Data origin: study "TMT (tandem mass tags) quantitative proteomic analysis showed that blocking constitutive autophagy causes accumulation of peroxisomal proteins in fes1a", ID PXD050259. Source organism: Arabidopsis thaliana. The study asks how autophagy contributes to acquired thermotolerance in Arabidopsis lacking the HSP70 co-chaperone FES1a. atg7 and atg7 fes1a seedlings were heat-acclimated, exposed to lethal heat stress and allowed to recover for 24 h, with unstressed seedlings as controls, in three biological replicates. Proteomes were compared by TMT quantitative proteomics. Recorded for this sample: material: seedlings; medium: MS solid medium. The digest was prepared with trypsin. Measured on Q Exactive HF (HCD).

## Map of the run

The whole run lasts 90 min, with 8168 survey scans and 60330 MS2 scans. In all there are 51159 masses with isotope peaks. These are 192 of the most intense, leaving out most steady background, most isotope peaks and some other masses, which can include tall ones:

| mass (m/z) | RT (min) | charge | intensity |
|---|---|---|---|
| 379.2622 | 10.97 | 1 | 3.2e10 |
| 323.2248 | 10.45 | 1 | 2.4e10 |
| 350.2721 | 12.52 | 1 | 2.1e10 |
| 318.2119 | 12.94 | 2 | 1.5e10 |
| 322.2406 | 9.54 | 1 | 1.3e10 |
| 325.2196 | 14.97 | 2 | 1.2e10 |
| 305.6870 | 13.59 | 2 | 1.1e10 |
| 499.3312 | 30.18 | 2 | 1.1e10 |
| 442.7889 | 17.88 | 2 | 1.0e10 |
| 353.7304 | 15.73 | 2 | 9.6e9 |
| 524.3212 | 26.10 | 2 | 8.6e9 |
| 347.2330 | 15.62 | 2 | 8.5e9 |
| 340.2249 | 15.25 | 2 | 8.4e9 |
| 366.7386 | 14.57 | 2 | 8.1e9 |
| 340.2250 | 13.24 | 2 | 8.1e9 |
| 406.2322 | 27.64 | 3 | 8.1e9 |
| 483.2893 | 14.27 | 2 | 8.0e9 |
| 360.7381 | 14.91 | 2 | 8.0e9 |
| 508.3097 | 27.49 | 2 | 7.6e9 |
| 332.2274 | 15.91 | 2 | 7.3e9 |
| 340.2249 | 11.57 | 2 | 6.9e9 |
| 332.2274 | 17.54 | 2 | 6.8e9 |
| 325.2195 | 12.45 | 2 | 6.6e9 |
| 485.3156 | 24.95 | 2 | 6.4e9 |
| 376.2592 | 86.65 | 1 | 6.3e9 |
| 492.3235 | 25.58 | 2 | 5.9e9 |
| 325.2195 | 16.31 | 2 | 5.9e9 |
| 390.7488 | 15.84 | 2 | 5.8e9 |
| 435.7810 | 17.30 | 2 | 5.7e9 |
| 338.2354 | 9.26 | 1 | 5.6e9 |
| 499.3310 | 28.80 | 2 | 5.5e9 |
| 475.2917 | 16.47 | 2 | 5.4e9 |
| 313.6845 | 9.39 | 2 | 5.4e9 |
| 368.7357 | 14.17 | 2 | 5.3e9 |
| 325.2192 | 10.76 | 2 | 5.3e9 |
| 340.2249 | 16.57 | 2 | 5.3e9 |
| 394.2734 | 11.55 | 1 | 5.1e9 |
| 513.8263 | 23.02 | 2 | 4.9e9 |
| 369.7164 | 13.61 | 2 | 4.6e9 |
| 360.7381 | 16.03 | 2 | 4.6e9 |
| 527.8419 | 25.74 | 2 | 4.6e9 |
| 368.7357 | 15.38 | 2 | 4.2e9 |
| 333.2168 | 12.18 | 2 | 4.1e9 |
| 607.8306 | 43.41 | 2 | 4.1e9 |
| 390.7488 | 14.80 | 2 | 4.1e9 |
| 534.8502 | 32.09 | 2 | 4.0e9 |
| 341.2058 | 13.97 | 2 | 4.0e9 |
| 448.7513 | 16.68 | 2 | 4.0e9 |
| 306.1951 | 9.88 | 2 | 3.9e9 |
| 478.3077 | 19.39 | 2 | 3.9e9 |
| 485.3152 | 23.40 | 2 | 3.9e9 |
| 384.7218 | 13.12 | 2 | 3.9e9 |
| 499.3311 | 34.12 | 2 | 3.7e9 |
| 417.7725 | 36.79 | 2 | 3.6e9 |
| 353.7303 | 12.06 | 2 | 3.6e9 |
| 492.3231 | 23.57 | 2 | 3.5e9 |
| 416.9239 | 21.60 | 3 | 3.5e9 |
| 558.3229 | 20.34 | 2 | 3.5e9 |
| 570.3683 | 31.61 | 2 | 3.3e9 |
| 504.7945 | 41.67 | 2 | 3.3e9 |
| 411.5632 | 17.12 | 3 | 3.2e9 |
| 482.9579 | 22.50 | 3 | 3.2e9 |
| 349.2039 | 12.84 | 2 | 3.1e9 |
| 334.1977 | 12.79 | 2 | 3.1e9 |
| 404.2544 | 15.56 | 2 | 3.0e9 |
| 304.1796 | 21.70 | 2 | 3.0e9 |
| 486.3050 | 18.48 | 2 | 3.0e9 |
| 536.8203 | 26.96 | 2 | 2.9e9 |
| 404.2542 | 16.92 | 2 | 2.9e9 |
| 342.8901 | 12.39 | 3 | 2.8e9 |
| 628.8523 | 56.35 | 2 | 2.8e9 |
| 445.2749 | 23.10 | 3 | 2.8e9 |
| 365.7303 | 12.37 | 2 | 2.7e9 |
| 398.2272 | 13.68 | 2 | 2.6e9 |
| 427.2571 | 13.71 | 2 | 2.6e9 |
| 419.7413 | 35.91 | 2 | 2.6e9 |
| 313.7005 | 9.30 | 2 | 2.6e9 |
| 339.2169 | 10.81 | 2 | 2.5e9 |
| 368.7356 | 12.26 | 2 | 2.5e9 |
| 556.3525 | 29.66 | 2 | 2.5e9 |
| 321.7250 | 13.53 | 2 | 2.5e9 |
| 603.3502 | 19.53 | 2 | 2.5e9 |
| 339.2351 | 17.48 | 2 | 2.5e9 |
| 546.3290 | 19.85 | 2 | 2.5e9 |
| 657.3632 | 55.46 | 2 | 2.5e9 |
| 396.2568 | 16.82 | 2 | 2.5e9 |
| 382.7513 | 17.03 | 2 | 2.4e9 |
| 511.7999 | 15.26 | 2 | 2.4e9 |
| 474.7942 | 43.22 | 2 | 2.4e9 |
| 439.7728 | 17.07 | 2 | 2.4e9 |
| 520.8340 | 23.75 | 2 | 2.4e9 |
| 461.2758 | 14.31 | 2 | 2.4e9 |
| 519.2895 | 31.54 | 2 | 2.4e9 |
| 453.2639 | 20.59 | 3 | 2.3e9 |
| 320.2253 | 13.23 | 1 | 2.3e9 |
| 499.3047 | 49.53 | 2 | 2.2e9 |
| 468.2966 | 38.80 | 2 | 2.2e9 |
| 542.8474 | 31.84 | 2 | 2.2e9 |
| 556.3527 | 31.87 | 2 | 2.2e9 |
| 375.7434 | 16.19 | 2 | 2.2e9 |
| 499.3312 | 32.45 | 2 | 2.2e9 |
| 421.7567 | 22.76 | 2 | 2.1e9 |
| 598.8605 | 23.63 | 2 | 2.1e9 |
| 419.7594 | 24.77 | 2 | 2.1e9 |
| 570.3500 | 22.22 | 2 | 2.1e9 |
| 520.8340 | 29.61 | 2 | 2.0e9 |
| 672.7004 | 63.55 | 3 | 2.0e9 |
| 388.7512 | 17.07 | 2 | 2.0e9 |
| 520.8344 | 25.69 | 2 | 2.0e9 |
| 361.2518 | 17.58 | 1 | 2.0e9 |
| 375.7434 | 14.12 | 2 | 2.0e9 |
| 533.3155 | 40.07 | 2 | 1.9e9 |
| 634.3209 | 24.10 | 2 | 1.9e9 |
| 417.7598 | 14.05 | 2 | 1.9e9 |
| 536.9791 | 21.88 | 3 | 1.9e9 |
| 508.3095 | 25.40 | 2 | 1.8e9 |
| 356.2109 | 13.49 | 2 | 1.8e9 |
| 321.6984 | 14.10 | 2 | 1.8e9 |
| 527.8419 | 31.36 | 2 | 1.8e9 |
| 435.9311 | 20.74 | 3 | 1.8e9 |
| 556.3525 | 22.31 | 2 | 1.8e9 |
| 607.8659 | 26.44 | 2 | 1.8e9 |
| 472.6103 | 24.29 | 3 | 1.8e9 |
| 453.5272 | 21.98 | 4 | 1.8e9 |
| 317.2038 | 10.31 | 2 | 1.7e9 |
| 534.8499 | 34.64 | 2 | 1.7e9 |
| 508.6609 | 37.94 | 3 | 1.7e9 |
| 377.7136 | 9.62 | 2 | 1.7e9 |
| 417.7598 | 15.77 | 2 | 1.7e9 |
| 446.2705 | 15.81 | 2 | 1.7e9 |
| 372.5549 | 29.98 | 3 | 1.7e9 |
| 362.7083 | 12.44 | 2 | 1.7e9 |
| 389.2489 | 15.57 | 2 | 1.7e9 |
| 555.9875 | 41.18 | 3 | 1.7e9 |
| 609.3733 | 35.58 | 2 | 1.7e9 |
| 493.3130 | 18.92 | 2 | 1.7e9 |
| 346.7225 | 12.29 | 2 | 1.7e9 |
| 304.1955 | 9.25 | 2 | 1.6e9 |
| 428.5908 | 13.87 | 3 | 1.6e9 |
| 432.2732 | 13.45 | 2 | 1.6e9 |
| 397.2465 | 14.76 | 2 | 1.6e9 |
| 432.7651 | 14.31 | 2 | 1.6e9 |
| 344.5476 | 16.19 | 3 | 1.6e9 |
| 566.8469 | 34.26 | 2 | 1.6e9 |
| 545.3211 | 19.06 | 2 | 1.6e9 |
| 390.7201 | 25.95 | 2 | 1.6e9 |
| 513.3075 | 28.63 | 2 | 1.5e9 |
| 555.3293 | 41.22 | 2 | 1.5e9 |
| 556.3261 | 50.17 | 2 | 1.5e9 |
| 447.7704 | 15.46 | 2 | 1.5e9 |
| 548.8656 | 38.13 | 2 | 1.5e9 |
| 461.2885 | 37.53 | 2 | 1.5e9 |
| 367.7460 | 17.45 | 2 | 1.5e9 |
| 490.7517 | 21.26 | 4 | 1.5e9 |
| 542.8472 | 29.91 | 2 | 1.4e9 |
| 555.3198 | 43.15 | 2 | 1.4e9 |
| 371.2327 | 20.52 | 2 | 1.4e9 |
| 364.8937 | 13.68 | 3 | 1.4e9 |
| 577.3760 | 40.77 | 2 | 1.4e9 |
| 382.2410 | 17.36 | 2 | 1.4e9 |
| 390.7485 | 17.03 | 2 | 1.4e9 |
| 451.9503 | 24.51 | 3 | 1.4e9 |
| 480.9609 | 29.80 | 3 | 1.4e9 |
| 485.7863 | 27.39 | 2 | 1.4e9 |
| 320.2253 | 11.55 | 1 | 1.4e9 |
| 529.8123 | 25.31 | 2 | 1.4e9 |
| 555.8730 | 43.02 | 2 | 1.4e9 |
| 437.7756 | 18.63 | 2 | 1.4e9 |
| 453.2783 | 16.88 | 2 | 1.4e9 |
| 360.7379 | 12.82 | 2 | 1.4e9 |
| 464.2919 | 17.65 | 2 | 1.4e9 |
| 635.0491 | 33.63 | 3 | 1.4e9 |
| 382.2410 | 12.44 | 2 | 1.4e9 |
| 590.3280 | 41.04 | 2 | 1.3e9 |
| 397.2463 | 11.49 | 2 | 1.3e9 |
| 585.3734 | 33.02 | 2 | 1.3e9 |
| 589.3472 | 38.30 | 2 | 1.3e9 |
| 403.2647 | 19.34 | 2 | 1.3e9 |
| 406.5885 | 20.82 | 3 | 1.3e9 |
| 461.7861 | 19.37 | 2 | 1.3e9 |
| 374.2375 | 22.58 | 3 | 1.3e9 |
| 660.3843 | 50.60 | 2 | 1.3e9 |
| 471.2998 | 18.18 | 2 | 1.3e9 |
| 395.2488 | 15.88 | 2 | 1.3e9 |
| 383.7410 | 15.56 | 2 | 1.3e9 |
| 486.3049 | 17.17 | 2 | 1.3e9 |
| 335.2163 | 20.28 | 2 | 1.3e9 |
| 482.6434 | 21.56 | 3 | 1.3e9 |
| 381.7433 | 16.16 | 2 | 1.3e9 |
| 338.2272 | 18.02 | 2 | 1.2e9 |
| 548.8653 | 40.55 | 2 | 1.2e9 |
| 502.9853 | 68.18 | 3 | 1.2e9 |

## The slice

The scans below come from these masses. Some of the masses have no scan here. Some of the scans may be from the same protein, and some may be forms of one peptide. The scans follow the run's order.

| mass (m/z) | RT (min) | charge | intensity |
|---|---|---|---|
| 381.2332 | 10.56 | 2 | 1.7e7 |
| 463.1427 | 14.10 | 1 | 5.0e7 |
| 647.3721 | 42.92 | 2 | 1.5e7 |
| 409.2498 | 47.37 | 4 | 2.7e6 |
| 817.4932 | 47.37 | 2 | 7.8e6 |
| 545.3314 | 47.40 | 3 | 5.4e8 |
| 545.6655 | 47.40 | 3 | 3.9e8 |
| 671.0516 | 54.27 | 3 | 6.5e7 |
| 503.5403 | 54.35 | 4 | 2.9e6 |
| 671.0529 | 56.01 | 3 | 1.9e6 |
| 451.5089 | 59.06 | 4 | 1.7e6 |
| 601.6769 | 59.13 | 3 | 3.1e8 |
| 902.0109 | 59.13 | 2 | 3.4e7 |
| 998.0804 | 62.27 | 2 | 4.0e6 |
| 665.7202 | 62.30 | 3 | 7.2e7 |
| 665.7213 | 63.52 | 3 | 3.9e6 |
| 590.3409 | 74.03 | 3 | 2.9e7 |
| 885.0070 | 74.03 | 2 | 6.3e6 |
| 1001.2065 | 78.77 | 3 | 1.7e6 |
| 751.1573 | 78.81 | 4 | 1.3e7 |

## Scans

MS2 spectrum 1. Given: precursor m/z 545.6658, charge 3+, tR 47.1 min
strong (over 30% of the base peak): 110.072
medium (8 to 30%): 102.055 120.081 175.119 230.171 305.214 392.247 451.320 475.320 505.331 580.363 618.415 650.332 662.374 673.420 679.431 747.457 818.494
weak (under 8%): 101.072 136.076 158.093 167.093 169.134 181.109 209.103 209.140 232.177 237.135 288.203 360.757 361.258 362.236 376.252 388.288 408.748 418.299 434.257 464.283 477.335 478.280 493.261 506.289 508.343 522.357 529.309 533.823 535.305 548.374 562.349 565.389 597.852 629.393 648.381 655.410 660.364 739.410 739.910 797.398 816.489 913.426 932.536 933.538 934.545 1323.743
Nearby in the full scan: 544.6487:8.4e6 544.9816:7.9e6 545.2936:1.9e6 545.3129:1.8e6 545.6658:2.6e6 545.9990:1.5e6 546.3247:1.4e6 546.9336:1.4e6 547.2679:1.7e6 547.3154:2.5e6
Peak annotations: [(102.055, "immonium E"), (110.072, "immonium H"), (181.109, "AH-CO internal"), (209.103, "AH internal"), (209.140, "HV-CO internal"), (237.135, "HV internal"), (305.214, "tag ion"), (392.247, "b1"), (408.748, "y4 2+"), (451.320, "y1"), (477.335, "a2"), (478.280, "b6 2+"), (505.331, "b2"), (562.349, "y2-H2O"), (580.363, "y2"), (618.415, "b3"), (679.431, "y3"), (747.457, "b4"), (816.489, "y4"), (818.494, "b5")]
Sequence: (tmtpro)-SLIEAHVEK(tmtpro) with an M+1 precursor (0.99)

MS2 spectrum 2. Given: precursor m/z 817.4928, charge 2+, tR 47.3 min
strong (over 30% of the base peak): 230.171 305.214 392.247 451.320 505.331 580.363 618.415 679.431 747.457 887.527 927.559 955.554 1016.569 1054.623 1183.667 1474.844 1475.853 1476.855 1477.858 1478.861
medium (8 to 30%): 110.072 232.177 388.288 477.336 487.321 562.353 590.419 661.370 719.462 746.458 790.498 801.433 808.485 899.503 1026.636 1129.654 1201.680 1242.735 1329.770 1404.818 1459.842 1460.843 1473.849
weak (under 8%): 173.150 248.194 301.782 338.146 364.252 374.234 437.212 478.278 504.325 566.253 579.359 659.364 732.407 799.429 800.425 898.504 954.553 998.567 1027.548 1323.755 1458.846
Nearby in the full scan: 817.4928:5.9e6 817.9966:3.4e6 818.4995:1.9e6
Peak annotations: [(110.072, "immonium H"), (305.214, "tag ion"), (338.146, "EAH internal"), (364.252, "a1"), (392.247, "b1"), (437.212, "EAHV internal"), (451.320, "y1"), (477.336, "a2"), (478.278, "b6 2+"), (487.321, "b2-H2O"), (505.331, "b2"), (562.353, "y2-H2O"), (580.363, "y2"), (590.419, "a3"), (618.415, "b3"), (679.431, "y3"), (719.462, "a4"), (747.457, "b4"), (808.485, "precursor-H2O 2+"), (887.527, "y5"), (927.559, "a6"), (955.554, "b6"), (998.567, "y6-H2O"), (1016.569, "y6"), (1054.623, "b7"), (1129.654, "y7"), (1183.667, "b8"), (1242.735, "y8")]
Sequence: (tmtpro)-SLIEAHVEK(tmtpro) (0.99)

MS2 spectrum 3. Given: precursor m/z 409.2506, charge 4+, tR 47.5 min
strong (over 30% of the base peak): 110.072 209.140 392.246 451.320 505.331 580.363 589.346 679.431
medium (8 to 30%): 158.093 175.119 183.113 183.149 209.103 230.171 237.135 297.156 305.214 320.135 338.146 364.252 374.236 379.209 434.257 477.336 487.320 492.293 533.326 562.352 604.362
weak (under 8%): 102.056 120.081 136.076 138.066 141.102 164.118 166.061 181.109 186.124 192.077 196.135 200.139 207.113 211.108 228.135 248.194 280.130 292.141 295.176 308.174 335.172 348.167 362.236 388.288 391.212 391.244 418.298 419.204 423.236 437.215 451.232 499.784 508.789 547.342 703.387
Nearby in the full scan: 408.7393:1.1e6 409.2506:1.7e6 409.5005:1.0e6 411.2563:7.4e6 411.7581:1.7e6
Same neutral mass as scan 2, at another charge and at about the same time. Shared peaks include scan 2's b1, b2, y1, y2 and y3.
Peak annotations: [(102.056, "immonium E"), (110.072, "immonium H"), (181.109, "AH-CO internal"), (209.103, "AH internal"), (209.140, "HV-CO internal"), (237.135, "HV internal"), (305.214, "tag ion"), (308.174, "AHV internal"), (320.135, "EAH-H2O internal"), (338.146, "EAH internal"), (364.252, "a1"), (392.246, "b1"), (437.215, "EAHV internal"), (451.232, "IEAH internal"), (451.320, "y1"), (477.336, "a2"), (487.320, "b2-H2O"), (499.784, "y6-H2O 2+"), (505.331, "b2"), (508.789, "y6 2+"), (562.352, "y2-H2O"), (580.363, "y2"), (679.431, "y3")]
Sequence: (tmtpro)-SLIEAHVEK(tmtpro) (0.99)

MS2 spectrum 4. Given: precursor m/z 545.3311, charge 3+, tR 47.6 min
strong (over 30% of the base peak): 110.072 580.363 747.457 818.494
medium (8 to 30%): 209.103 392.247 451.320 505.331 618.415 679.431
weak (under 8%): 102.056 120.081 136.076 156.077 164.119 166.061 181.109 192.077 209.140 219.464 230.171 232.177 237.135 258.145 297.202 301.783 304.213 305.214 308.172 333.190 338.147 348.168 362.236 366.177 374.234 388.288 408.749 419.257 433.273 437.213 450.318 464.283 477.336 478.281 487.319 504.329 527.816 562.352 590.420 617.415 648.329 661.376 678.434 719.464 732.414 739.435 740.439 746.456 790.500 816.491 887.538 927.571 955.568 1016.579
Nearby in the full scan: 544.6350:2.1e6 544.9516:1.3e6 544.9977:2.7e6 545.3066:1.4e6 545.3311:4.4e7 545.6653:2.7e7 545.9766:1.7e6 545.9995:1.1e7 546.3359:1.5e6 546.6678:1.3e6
Same neutral mass as scan 2, at another charge and at about the same time. Recurring here: that scan's b2, b3, b4, b6 2+, y1, y2, y3 and y6.
Peak annotations: [(102.056, "immonium E"), (110.072, "immonium H"), (181.109, "AH-CO internal"), (209.103, "AH internal"), (209.140, "HV-CO internal"), (237.135, "HV internal"), (305.214, "tag ion"), (308.172, "AHV internal"), (338.147, "EAH internal"), (348.168, "HVE-H2O internal"), (366.177, "HVE internal"), (392.247, "b1"), (408.749, "y4 2+"), (437.213, "EAHV internal"), (451.320, "y1"), (477.336, "a2"), (478.281, "b6 2+"), (487.319, "b2-H2O"), (505.331, "b2"), (527.816, "b7 2+"), (562.352, "y2-H2O"), (580.363, "y2"), (590.420, "a3"), (618.415, "b3"), (679.431, "y3"), (719.464, "a4"), (747.457, "b4"), (790.500, "a5"), (816.491, "y4"), (818.494, "b5"), (1016.579, "y6")]
Sequence: (tmtpro)-SLIEAHVEK(tmtpro) (0.99)

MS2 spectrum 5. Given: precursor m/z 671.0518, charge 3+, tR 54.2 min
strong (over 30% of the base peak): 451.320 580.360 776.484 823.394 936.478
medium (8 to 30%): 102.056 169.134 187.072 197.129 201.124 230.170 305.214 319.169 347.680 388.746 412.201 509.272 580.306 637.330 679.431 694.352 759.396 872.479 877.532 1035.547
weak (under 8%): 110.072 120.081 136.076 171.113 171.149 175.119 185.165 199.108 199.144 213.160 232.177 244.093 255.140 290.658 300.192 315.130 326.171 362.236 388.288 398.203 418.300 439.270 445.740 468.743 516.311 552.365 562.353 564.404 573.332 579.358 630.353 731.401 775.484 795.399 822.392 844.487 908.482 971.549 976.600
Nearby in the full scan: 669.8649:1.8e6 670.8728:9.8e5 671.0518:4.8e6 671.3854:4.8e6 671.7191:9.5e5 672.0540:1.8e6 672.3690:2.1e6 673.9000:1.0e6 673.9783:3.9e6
Peak annotations: [(102.056, "immonium E"), (169.134, "PV-CO internal"), (171.113, "TP-CO internal"), (171.149, "VV-CO internal"), (185.165, "IV-CO internal"), (187.072, "GE internal"), (197.129, "PV internal"), (199.108, "TP internal"), (199.144, "VV internal"), (201.124, "VT internal"), (213.160, "IV internal"), (244.093, "GGE internal"), (300.192, "VVT internal"), (305.214, "tag ion"), (315.130, "AGGE internal"), (326.171, "PVE internal"), (362.236, "b1"), (388.746, "y4 2+"), (439.270, "y5 2+"), (451.320, "y1"), (509.272, "b2"), (516.311, "b3-CH4SO"), (562.353, "y2-H2O"), (573.332, "b4-CH4SO"), (580.306, "b3"), (580.360, "y2"), (630.353, "b5-CH4SO"), (637.330, "b4"), (679.431, "y3"), (694.352, "b5"), (759.396, "b6-CH4SO"), (776.484, "y4"), (795.399, "a6"), (823.394, "b6"), (872.479, "b7-CH4SO"), (877.532, "y5"), (908.482, "a7"), (936.478, "b7"), (971.549, "b8-CH4SO"), (976.600, "y6"), (1035.547, "b8")]
Sequence: (tmtpro)-GM(ox)AGGEIVVTPVEK(tmtpro) (0.99)

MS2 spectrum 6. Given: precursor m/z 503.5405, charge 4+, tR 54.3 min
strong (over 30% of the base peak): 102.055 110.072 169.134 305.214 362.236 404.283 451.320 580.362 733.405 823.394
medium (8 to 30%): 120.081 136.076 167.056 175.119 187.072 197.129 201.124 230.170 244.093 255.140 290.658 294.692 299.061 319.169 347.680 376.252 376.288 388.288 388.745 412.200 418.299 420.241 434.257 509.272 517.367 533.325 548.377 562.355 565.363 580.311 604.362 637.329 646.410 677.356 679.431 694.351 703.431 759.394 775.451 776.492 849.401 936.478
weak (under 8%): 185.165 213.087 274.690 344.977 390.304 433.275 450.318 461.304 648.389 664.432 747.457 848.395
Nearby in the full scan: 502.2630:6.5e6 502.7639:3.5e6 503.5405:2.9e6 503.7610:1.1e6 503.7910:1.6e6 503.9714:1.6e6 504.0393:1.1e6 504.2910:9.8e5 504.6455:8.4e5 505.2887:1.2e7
The same neutral mass as scan 5, at another charge and at about the same time. Shared peaks include that scan's b4, b5, b6, b7, y1, y2, y3 and y4 2+.
Peak annotations: [(102.055, "immonium E"), (244.093, "GGE internal"), (305.214, "tag ion"), (362.236, "b1"), (388.745, "y4 2+"), (451.320, "y1"), (509.272, "b2"), (562.355, "y2-H2O"), (580.311, "b3"), (580.362, "y2"), (637.329, "b4"), (679.431, "y3"), (694.351, "b5"), (759.394, "b6-CH4SO"), (823.394, "b6"), (936.478, "b7")]
Sequence: (tmtpro)-GM(ox)AGGEIVVTPVEK(tmtpro) (0.99)

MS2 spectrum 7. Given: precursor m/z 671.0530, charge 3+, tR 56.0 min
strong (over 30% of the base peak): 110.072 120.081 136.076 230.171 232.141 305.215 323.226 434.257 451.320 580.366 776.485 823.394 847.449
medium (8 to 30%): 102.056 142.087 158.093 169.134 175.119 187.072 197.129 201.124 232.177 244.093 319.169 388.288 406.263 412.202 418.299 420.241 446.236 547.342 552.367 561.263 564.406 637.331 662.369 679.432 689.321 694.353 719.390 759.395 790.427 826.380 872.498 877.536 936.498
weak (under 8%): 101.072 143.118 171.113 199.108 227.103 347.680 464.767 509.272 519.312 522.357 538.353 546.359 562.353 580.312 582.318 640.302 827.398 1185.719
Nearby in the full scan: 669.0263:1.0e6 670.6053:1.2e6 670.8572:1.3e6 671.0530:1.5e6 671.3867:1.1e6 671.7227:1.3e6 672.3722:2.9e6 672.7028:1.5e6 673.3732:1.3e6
The same precursor as scan 5, but 2 min later. Shared peaks include scan 5's b4, b5, b6, y1, y2, y3, y4 and y5.
Peak annotations: [(102.056, "immonium E"), (244.093, "GGE internal"), (305.215, "tag ion"), (451.320, "y1"), (509.272, "b2"), (562.353, "y2-H2O"), (580.312, "b3"), (580.366, "y2"), (637.331, "b4"), (679.432, "y3"), (694.353, "b5"), (759.395, "b6-CH4SO"), (776.485, "y4"), (823.394, "b6"), (877.536, "y5")]
Sequence: (tmtpro)-GM(ox)AGGEIVVTPVEK(tmtpro) (0.99)

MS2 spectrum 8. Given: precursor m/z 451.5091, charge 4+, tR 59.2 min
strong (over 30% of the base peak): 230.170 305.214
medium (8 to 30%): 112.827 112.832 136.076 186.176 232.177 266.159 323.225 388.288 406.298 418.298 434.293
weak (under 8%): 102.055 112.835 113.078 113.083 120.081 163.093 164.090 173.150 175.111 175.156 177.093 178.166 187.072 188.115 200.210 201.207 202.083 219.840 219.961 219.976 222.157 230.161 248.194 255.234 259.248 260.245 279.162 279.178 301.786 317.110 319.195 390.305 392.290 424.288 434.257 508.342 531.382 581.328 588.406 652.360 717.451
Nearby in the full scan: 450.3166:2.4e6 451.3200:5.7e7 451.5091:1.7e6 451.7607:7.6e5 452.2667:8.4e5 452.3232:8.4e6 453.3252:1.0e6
Peak annotations: [(102.055, "immonium E"), (136.076, "immonium Y"), (305.214, "tag ion"), (390.305, "a1"), (418.298, "b1"), (434.293, "y1-NH3"), (508.342, "y2"), (531.382, "b2"), (588.406, "b3"), (717.451, "b4")]
Sequence: (tmtpro)-LIGESNDYVGK(tmtpro) (0.80); or (tmtpro)-LIGM(ox)RMTDGGK(tmtpro) (0.15)

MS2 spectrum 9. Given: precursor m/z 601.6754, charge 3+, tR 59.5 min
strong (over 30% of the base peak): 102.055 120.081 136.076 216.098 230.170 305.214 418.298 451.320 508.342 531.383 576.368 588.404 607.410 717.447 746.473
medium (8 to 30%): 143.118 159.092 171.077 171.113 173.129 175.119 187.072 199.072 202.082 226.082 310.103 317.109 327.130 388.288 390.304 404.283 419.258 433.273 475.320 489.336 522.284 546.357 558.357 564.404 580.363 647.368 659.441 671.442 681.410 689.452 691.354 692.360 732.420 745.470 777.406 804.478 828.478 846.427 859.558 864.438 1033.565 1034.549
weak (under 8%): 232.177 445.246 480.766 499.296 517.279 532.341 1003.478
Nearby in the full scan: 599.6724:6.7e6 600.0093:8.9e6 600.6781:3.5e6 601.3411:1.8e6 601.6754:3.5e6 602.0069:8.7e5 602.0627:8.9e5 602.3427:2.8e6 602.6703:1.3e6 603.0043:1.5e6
Peak annotations: [(102.055, "immonium E"), (136.076, "immonium Y"), (305.214, "tag ion"), (317.109, "SND internal"), (390.304, "a1"), (418.298, "b1"), (451.320, "y1"), (508.342, "y2"), (531.383, "b2"), (588.404, "b3"), (607.410, "y3"), (689.452, "a4"), (717.447, "b4"), (804.478, "b5")]
Sequence: (tmtpro)-LIGESNDYVGK(tmtpro) (0.99)

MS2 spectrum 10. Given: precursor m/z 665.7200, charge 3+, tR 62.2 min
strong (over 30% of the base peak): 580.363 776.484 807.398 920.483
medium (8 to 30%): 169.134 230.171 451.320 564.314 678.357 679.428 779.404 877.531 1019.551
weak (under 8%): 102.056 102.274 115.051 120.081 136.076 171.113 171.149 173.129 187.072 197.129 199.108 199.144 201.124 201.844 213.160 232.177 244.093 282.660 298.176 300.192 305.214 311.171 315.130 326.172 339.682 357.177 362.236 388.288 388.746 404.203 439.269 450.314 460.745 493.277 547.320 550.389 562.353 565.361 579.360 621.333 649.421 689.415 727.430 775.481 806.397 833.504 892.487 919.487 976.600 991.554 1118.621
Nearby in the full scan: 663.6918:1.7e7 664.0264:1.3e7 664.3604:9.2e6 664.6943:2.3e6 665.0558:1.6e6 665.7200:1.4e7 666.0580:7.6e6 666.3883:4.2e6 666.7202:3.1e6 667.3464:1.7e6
Against scan 6, the neutral mass is about 15.99 Da lighter. The peaks in common include scan 6's b1, y1, y2, y3 and y4 2+. Moved by the same mass: scan 6's b2 to 493.277, b3 to 564.314, b4 to 621.333, b5 to 678.357, b6 to 807.398.
Peak annotations: [(102.056, "immonium E"), (115.051, "GG internal"), (169.134, "PV-CO internal"), (171.113, "TP-CO internal"), (171.149, "VV-CO internal"), (173.129, "VT-CO internal"), (187.072, "GE internal"), (197.129, "PV internal"), (199.108, "TP internal"), (199.144, "VV internal"), (201.124, "VT internal"), (213.160, "IV internal"), (244.093, "GGE internal"), (298.176, "VTP internal"), (300.192, "VVT internal"), (305.214, "tag ion"), (315.130, "AGGE internal"), (326.172, "PVE internal"), (357.177, "GGEI internal"), (362.236, "b1"), (388.746, "y4 2+"), (439.269, "y5 2+"), (451.320, "y1"), (493.277, "b2"), (562.353, "y2-H2O"), (564.314, "b3"), (580.363, "y2"), (621.333, "b4"), (678.357, "b5"), (679.428, "y3"), (776.484, "y4"), (779.404, "a6"), (807.398, "b6"), (877.531, "y5"), (892.487, "a7"), (920.483, "b7"), (976.600, "y6"), (991.554, "a8"), (1019.551, "b8"), (1118.621, "b9")]
Sequence: (tmtpro)-GMAGGEIVVTPVEK(tmtpro) (0.99)

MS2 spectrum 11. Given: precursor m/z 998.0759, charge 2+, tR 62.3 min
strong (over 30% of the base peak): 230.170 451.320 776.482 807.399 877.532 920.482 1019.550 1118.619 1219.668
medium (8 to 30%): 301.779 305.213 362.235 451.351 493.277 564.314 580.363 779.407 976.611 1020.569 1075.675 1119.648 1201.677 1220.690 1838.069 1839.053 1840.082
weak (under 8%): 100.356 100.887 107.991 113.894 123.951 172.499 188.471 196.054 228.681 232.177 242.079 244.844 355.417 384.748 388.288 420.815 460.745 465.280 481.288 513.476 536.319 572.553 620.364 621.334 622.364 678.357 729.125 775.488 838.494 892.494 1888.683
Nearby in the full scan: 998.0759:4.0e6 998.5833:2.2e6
Same neutral mass as scan 10, in a different charge state and at about the same time. Recurring here: that scan's b6, b7, b8, b9, y1, y2, y4 and y5.
Peak annotations: [(305.213, "tag ion"), (362.235, "b1"), (451.320, "y1"), (465.280, "a2"), (493.277, "b2"), (536.319, "a3"), (564.314, "b3"), (580.363, "y2"), (621.334, "b4"), (678.357, "b5"), (776.482, "y4"), (779.407, "a6"), (807.399, "b6"), (877.532, "y5"), (892.494, "a7"), (920.482, "b7"), (1019.550, "b8"), (1075.675, "y7"), (1118.619, "b9"), (1219.668, "b10")]
Sequence: (tmtpro)-GMAGGEIVVTPVEK(tmtpro) (0.99)

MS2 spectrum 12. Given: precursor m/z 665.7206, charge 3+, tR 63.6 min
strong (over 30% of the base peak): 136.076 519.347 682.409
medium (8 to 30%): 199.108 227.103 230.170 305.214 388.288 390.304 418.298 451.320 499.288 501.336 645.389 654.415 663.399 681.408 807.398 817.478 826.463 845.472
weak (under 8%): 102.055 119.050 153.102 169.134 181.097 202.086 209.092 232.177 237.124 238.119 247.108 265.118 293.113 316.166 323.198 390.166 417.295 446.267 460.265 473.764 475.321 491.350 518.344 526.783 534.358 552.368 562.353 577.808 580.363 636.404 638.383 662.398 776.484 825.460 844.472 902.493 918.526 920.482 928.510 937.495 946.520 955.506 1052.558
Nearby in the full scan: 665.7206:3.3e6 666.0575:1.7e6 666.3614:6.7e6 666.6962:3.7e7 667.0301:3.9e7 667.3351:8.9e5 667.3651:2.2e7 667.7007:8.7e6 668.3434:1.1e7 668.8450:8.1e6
Same precursor as scan 10. Recurring here: scan 10's b6, b7, y1, y2 and y4.
Peak annotations: [(102.055, "immonium E"), (305.214, "tag ion"), (451.320, "y1"), (562.353, "y2-H2O"), (580.363, "y2"), (662.398, "y3-NH3"), (776.484, "y4"), (807.398, "b6"), (920.482, "b7")]
Sequence: (tmtpro)-GMAGGEIVVTPVEK(tmtpro) (0.90)

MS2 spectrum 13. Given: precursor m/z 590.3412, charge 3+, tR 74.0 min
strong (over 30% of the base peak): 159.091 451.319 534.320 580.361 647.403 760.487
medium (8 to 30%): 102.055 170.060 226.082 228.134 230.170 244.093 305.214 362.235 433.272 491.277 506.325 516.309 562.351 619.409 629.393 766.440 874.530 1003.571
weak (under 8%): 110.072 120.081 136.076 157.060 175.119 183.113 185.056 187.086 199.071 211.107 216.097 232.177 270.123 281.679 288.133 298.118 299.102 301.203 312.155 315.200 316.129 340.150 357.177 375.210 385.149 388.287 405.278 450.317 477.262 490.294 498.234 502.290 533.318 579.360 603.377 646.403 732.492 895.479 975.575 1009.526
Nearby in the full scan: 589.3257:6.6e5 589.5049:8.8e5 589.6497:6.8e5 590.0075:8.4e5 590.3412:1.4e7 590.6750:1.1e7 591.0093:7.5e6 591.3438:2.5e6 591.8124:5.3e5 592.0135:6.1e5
Peak annotations: [(102.055, "immonium E"), (159.091, "immonium W"), (216.097, "NE-CO internal"), (226.082, "NE-H2O internal"), (228.134, "LN internal"), (244.093, "NE internal"), (281.679, "y2-H2O 2+"), (288.133, "EW-CO internal"), (298.118, "EW-H2O internal"), (305.214, "tag ion"), (316.129, "EW internal"), (357.177, "LNE internal"), (362.235, "b1"), (375.210, "y3-NH3 2+"), (405.278, "a2"), (433.272, "b2"), (451.319, "y1"), (506.325, "a3"), (516.309, "b3-H2O"), (534.320, "b3"), (562.351, "y2-H2O"), (580.361, "y2"), (619.409, "a4"), (629.393, "b4-H2O"), (647.403, "b4"), (732.492, "a5"), (760.487, "b5"), (766.440, "y3"), (874.530, "b6"), (895.479, "y4"), (975.575, "a7"), (1003.571, "b7"), (1009.526, "y5")]
Sequence: (tmtpro)-GATILNEWEK(tmtpro) (0.99)

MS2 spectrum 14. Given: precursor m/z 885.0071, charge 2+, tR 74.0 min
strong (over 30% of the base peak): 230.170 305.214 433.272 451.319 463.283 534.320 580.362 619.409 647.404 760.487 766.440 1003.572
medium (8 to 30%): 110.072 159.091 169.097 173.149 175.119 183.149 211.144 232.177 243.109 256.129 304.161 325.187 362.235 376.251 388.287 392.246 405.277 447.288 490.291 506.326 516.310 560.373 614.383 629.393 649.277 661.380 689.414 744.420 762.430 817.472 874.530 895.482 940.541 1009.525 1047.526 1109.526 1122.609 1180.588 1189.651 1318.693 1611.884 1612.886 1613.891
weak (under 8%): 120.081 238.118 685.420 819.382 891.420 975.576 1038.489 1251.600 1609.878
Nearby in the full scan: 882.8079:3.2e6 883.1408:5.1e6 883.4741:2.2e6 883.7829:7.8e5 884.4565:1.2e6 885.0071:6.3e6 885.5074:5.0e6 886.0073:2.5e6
Same neutral mass as scan 13, at another charge and at about the same time. Recurring here: scan 13's b5, b6, b7, y1, y2, y3, y4 and y5.
Peak annotations: [(159.091, "immonium W"), (305.214, "tag ion"), (362.235, "b1"), (405.277, "a2"), (433.272, "b2"), (451.319, "y1"), (506.326, "a3"), (516.310, "b3-H2O"), (534.320, "b3"), (580.362, "y2"), (619.409, "a4"), (629.393, "b4-H2O"), (647.404, "b4"), (760.487, "b5"), (766.440, "y3"), (874.530, "b6"), (895.482, "y4"), (975.576, "a7"), (1003.572, "b7"), (1009.525, "y5"), (1122.609, "y6"), (1189.651, "b8"), (1318.693, "b9")]
Sequence: (tmtpro)-GATILNEWEK(tmtpro) (0.99)

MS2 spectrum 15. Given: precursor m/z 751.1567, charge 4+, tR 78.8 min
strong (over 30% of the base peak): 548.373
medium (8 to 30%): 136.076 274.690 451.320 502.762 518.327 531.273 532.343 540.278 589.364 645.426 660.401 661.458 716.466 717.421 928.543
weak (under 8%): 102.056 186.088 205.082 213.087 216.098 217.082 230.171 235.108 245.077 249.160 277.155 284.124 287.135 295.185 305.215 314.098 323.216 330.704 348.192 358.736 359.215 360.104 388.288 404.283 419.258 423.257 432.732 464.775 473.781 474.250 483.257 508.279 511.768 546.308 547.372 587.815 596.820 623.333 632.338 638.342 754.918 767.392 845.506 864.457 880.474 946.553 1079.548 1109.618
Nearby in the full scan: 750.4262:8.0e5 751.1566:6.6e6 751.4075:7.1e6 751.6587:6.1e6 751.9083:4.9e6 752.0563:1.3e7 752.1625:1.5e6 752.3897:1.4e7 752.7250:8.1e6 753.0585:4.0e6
Peak annotations: [(102.056, "immonium E"), (136.076, "immonium Y"), (216.098, "TGG internal"), (217.082, "DT internal"), (235.108, "AY internal"), (245.077, "DE internal"), (249.160, "YL-CO internal"), (274.690, "y2 2+"), (277.155, "YL internal"), (305.215, "tag ion"), (348.192, "LAY internal"), (360.104, "DED internal"), (419.258, "b1"), (451.320, "y1"), (518.327, "b2"), (548.373, "y2"), (589.364, "b3"), (660.401, "b4"), (661.458, "y3"), (717.421, "b5"), (864.457, "b6"), (1079.548, "b9")]
Sequence: (tmtpro)-NVAAGM(ox)TGGLAYLLDEDDTLLPK(tmtpro) (0.90)

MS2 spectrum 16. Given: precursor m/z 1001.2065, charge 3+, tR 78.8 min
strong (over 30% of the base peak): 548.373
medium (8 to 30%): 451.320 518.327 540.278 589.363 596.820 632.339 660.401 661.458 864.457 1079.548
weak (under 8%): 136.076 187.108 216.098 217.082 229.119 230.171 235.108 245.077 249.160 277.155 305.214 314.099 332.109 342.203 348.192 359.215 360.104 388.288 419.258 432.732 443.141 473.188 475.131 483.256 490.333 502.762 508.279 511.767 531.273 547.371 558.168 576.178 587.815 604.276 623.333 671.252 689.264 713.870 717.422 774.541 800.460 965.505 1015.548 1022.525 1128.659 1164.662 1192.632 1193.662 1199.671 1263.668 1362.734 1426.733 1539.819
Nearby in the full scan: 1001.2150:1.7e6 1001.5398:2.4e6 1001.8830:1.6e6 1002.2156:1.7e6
The same neutral mass as scan 15, in a different charge state and at about the same time. The peaks in common include that scan's b3, b4, b5, b6, b9, y1, y2 and y3.
Peak annotations: [(136.076, "immonium Y"), (216.098, "TGG internal"), (217.082, "DT internal"), (229.119, "LD internal"), (235.108, "AY internal"), (245.077, "DE internal"), (249.160, "YL-CO internal"), (277.155, "YL internal"), (305.214, "tag ion"), (314.099, "DDT-H2O internal"), (332.109, "DDT internal"), (342.203, "LLD internal"), (348.192, "LAY internal"), (360.104, "DED internal"), (419.258, "b1"), (451.320, "y1"), (473.188, "LDED internal"), (475.131, "DEDD internal"), (490.333, "a2"), (518.327, "b2"), (548.373, "y2"), (589.363, "b3"), (660.401, "b4"), (661.458, "y3"), (717.422, "b5"), (774.541, "y4"), (800.460, "b6-CH4SO"), (864.457, "b6"), (965.505, "b7"), (1015.548, "b9-CH4SO"), (1022.525, "b8"), (1079.548, "b9"), (1192.632, "b10"), (1199.671, "b11-CH4SO"), (1263.668, "b11"), (1362.734, "b12-CH4SO"), (1426.733, "b12"), (1539.819, "b13")]
Sequence: (tmtpro)-NVAAGM(ox)TGGLAYLLDEDDTLLPK(tmtpro) (0.99)

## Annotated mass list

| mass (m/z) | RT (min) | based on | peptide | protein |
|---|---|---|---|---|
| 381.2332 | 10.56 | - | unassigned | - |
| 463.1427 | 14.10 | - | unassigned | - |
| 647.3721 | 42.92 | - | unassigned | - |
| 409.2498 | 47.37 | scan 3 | (tmtpro)-SLIEAHVEK(tmtpro) | GLU1 |
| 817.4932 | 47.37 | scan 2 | (tmtpro)-SLIEAHVEK(tmtpro) | GLU1 |
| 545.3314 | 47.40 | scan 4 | (tmtpro)-SLIEAHVEK(tmtpro) | GLU1 |
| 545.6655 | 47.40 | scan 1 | (tmtpro)-SLIEAHVEK(tmtpro) with an M+1 precursor | GLU1 |
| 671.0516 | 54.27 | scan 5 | (tmtpro)-GM(ox)AGGEIVVTPVEK(tmtpro) | GLU1 |
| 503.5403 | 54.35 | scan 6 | (tmtpro)-GM(ox)AGGEIVVTPVEK(tmtpro) | GLU1 |
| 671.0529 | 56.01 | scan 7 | (tmtpro)-GM(ox)AGGEIVVTPVEK(tmtpro) | GLU1 |
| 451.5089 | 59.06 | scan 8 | (tmtpro)-LIGESNDYVGK(tmtpro) (uncertain) | GLU1, if the peptide is right |
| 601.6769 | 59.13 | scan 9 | (tmtpro)-LIGESNDYVGK(tmtpro) | GLU1 |
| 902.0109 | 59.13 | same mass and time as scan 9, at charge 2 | (tmtpro)-LIGESNDYVGK(tmtpro) | GLU1 |
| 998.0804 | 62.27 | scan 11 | (tmtpro)-GMAGGEIVVTPVEK(tmtpro) | GLU1 |
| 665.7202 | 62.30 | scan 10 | (tmtpro)-GMAGGEIVVTPVEK(tmtpro) | GLU1 |
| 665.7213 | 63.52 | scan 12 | (tmtpro)-GMAGGEIVVTPVEK(tmtpro) | GLU1 |
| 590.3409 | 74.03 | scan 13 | (tmtpro)-GATILNEWEK(tmtpro) | GLU1 |
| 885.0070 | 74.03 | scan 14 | (tmtpro)-GATILNEWEK(tmtpro) | GLU1 |
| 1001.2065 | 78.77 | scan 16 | (tmtpro)-NVAAGM(ox)TGGLAYLLDEDDTLLPK(tmtpro) | GLU1 |
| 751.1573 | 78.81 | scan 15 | (tmtpro)-NVAAGM(ox)TGGLAYLLDEDDTLLPK(tmtpro) | GLU1 |

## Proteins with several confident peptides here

- Scans 1, 2, 3, 4, 5, 6, 7, 9, 10, 11, 12, 13, 14, 15 and 16: 5 peptides of Ferredoxin-dependent glutamate synthase 1, chloroplastic/mitochondrial (GLU1, Q9ZNZ7). These scans cover residues 1425-1449, 1519-1541, 1563-1571 and 1577-1586 of its 1622 residues. Scan 8 may belong here too.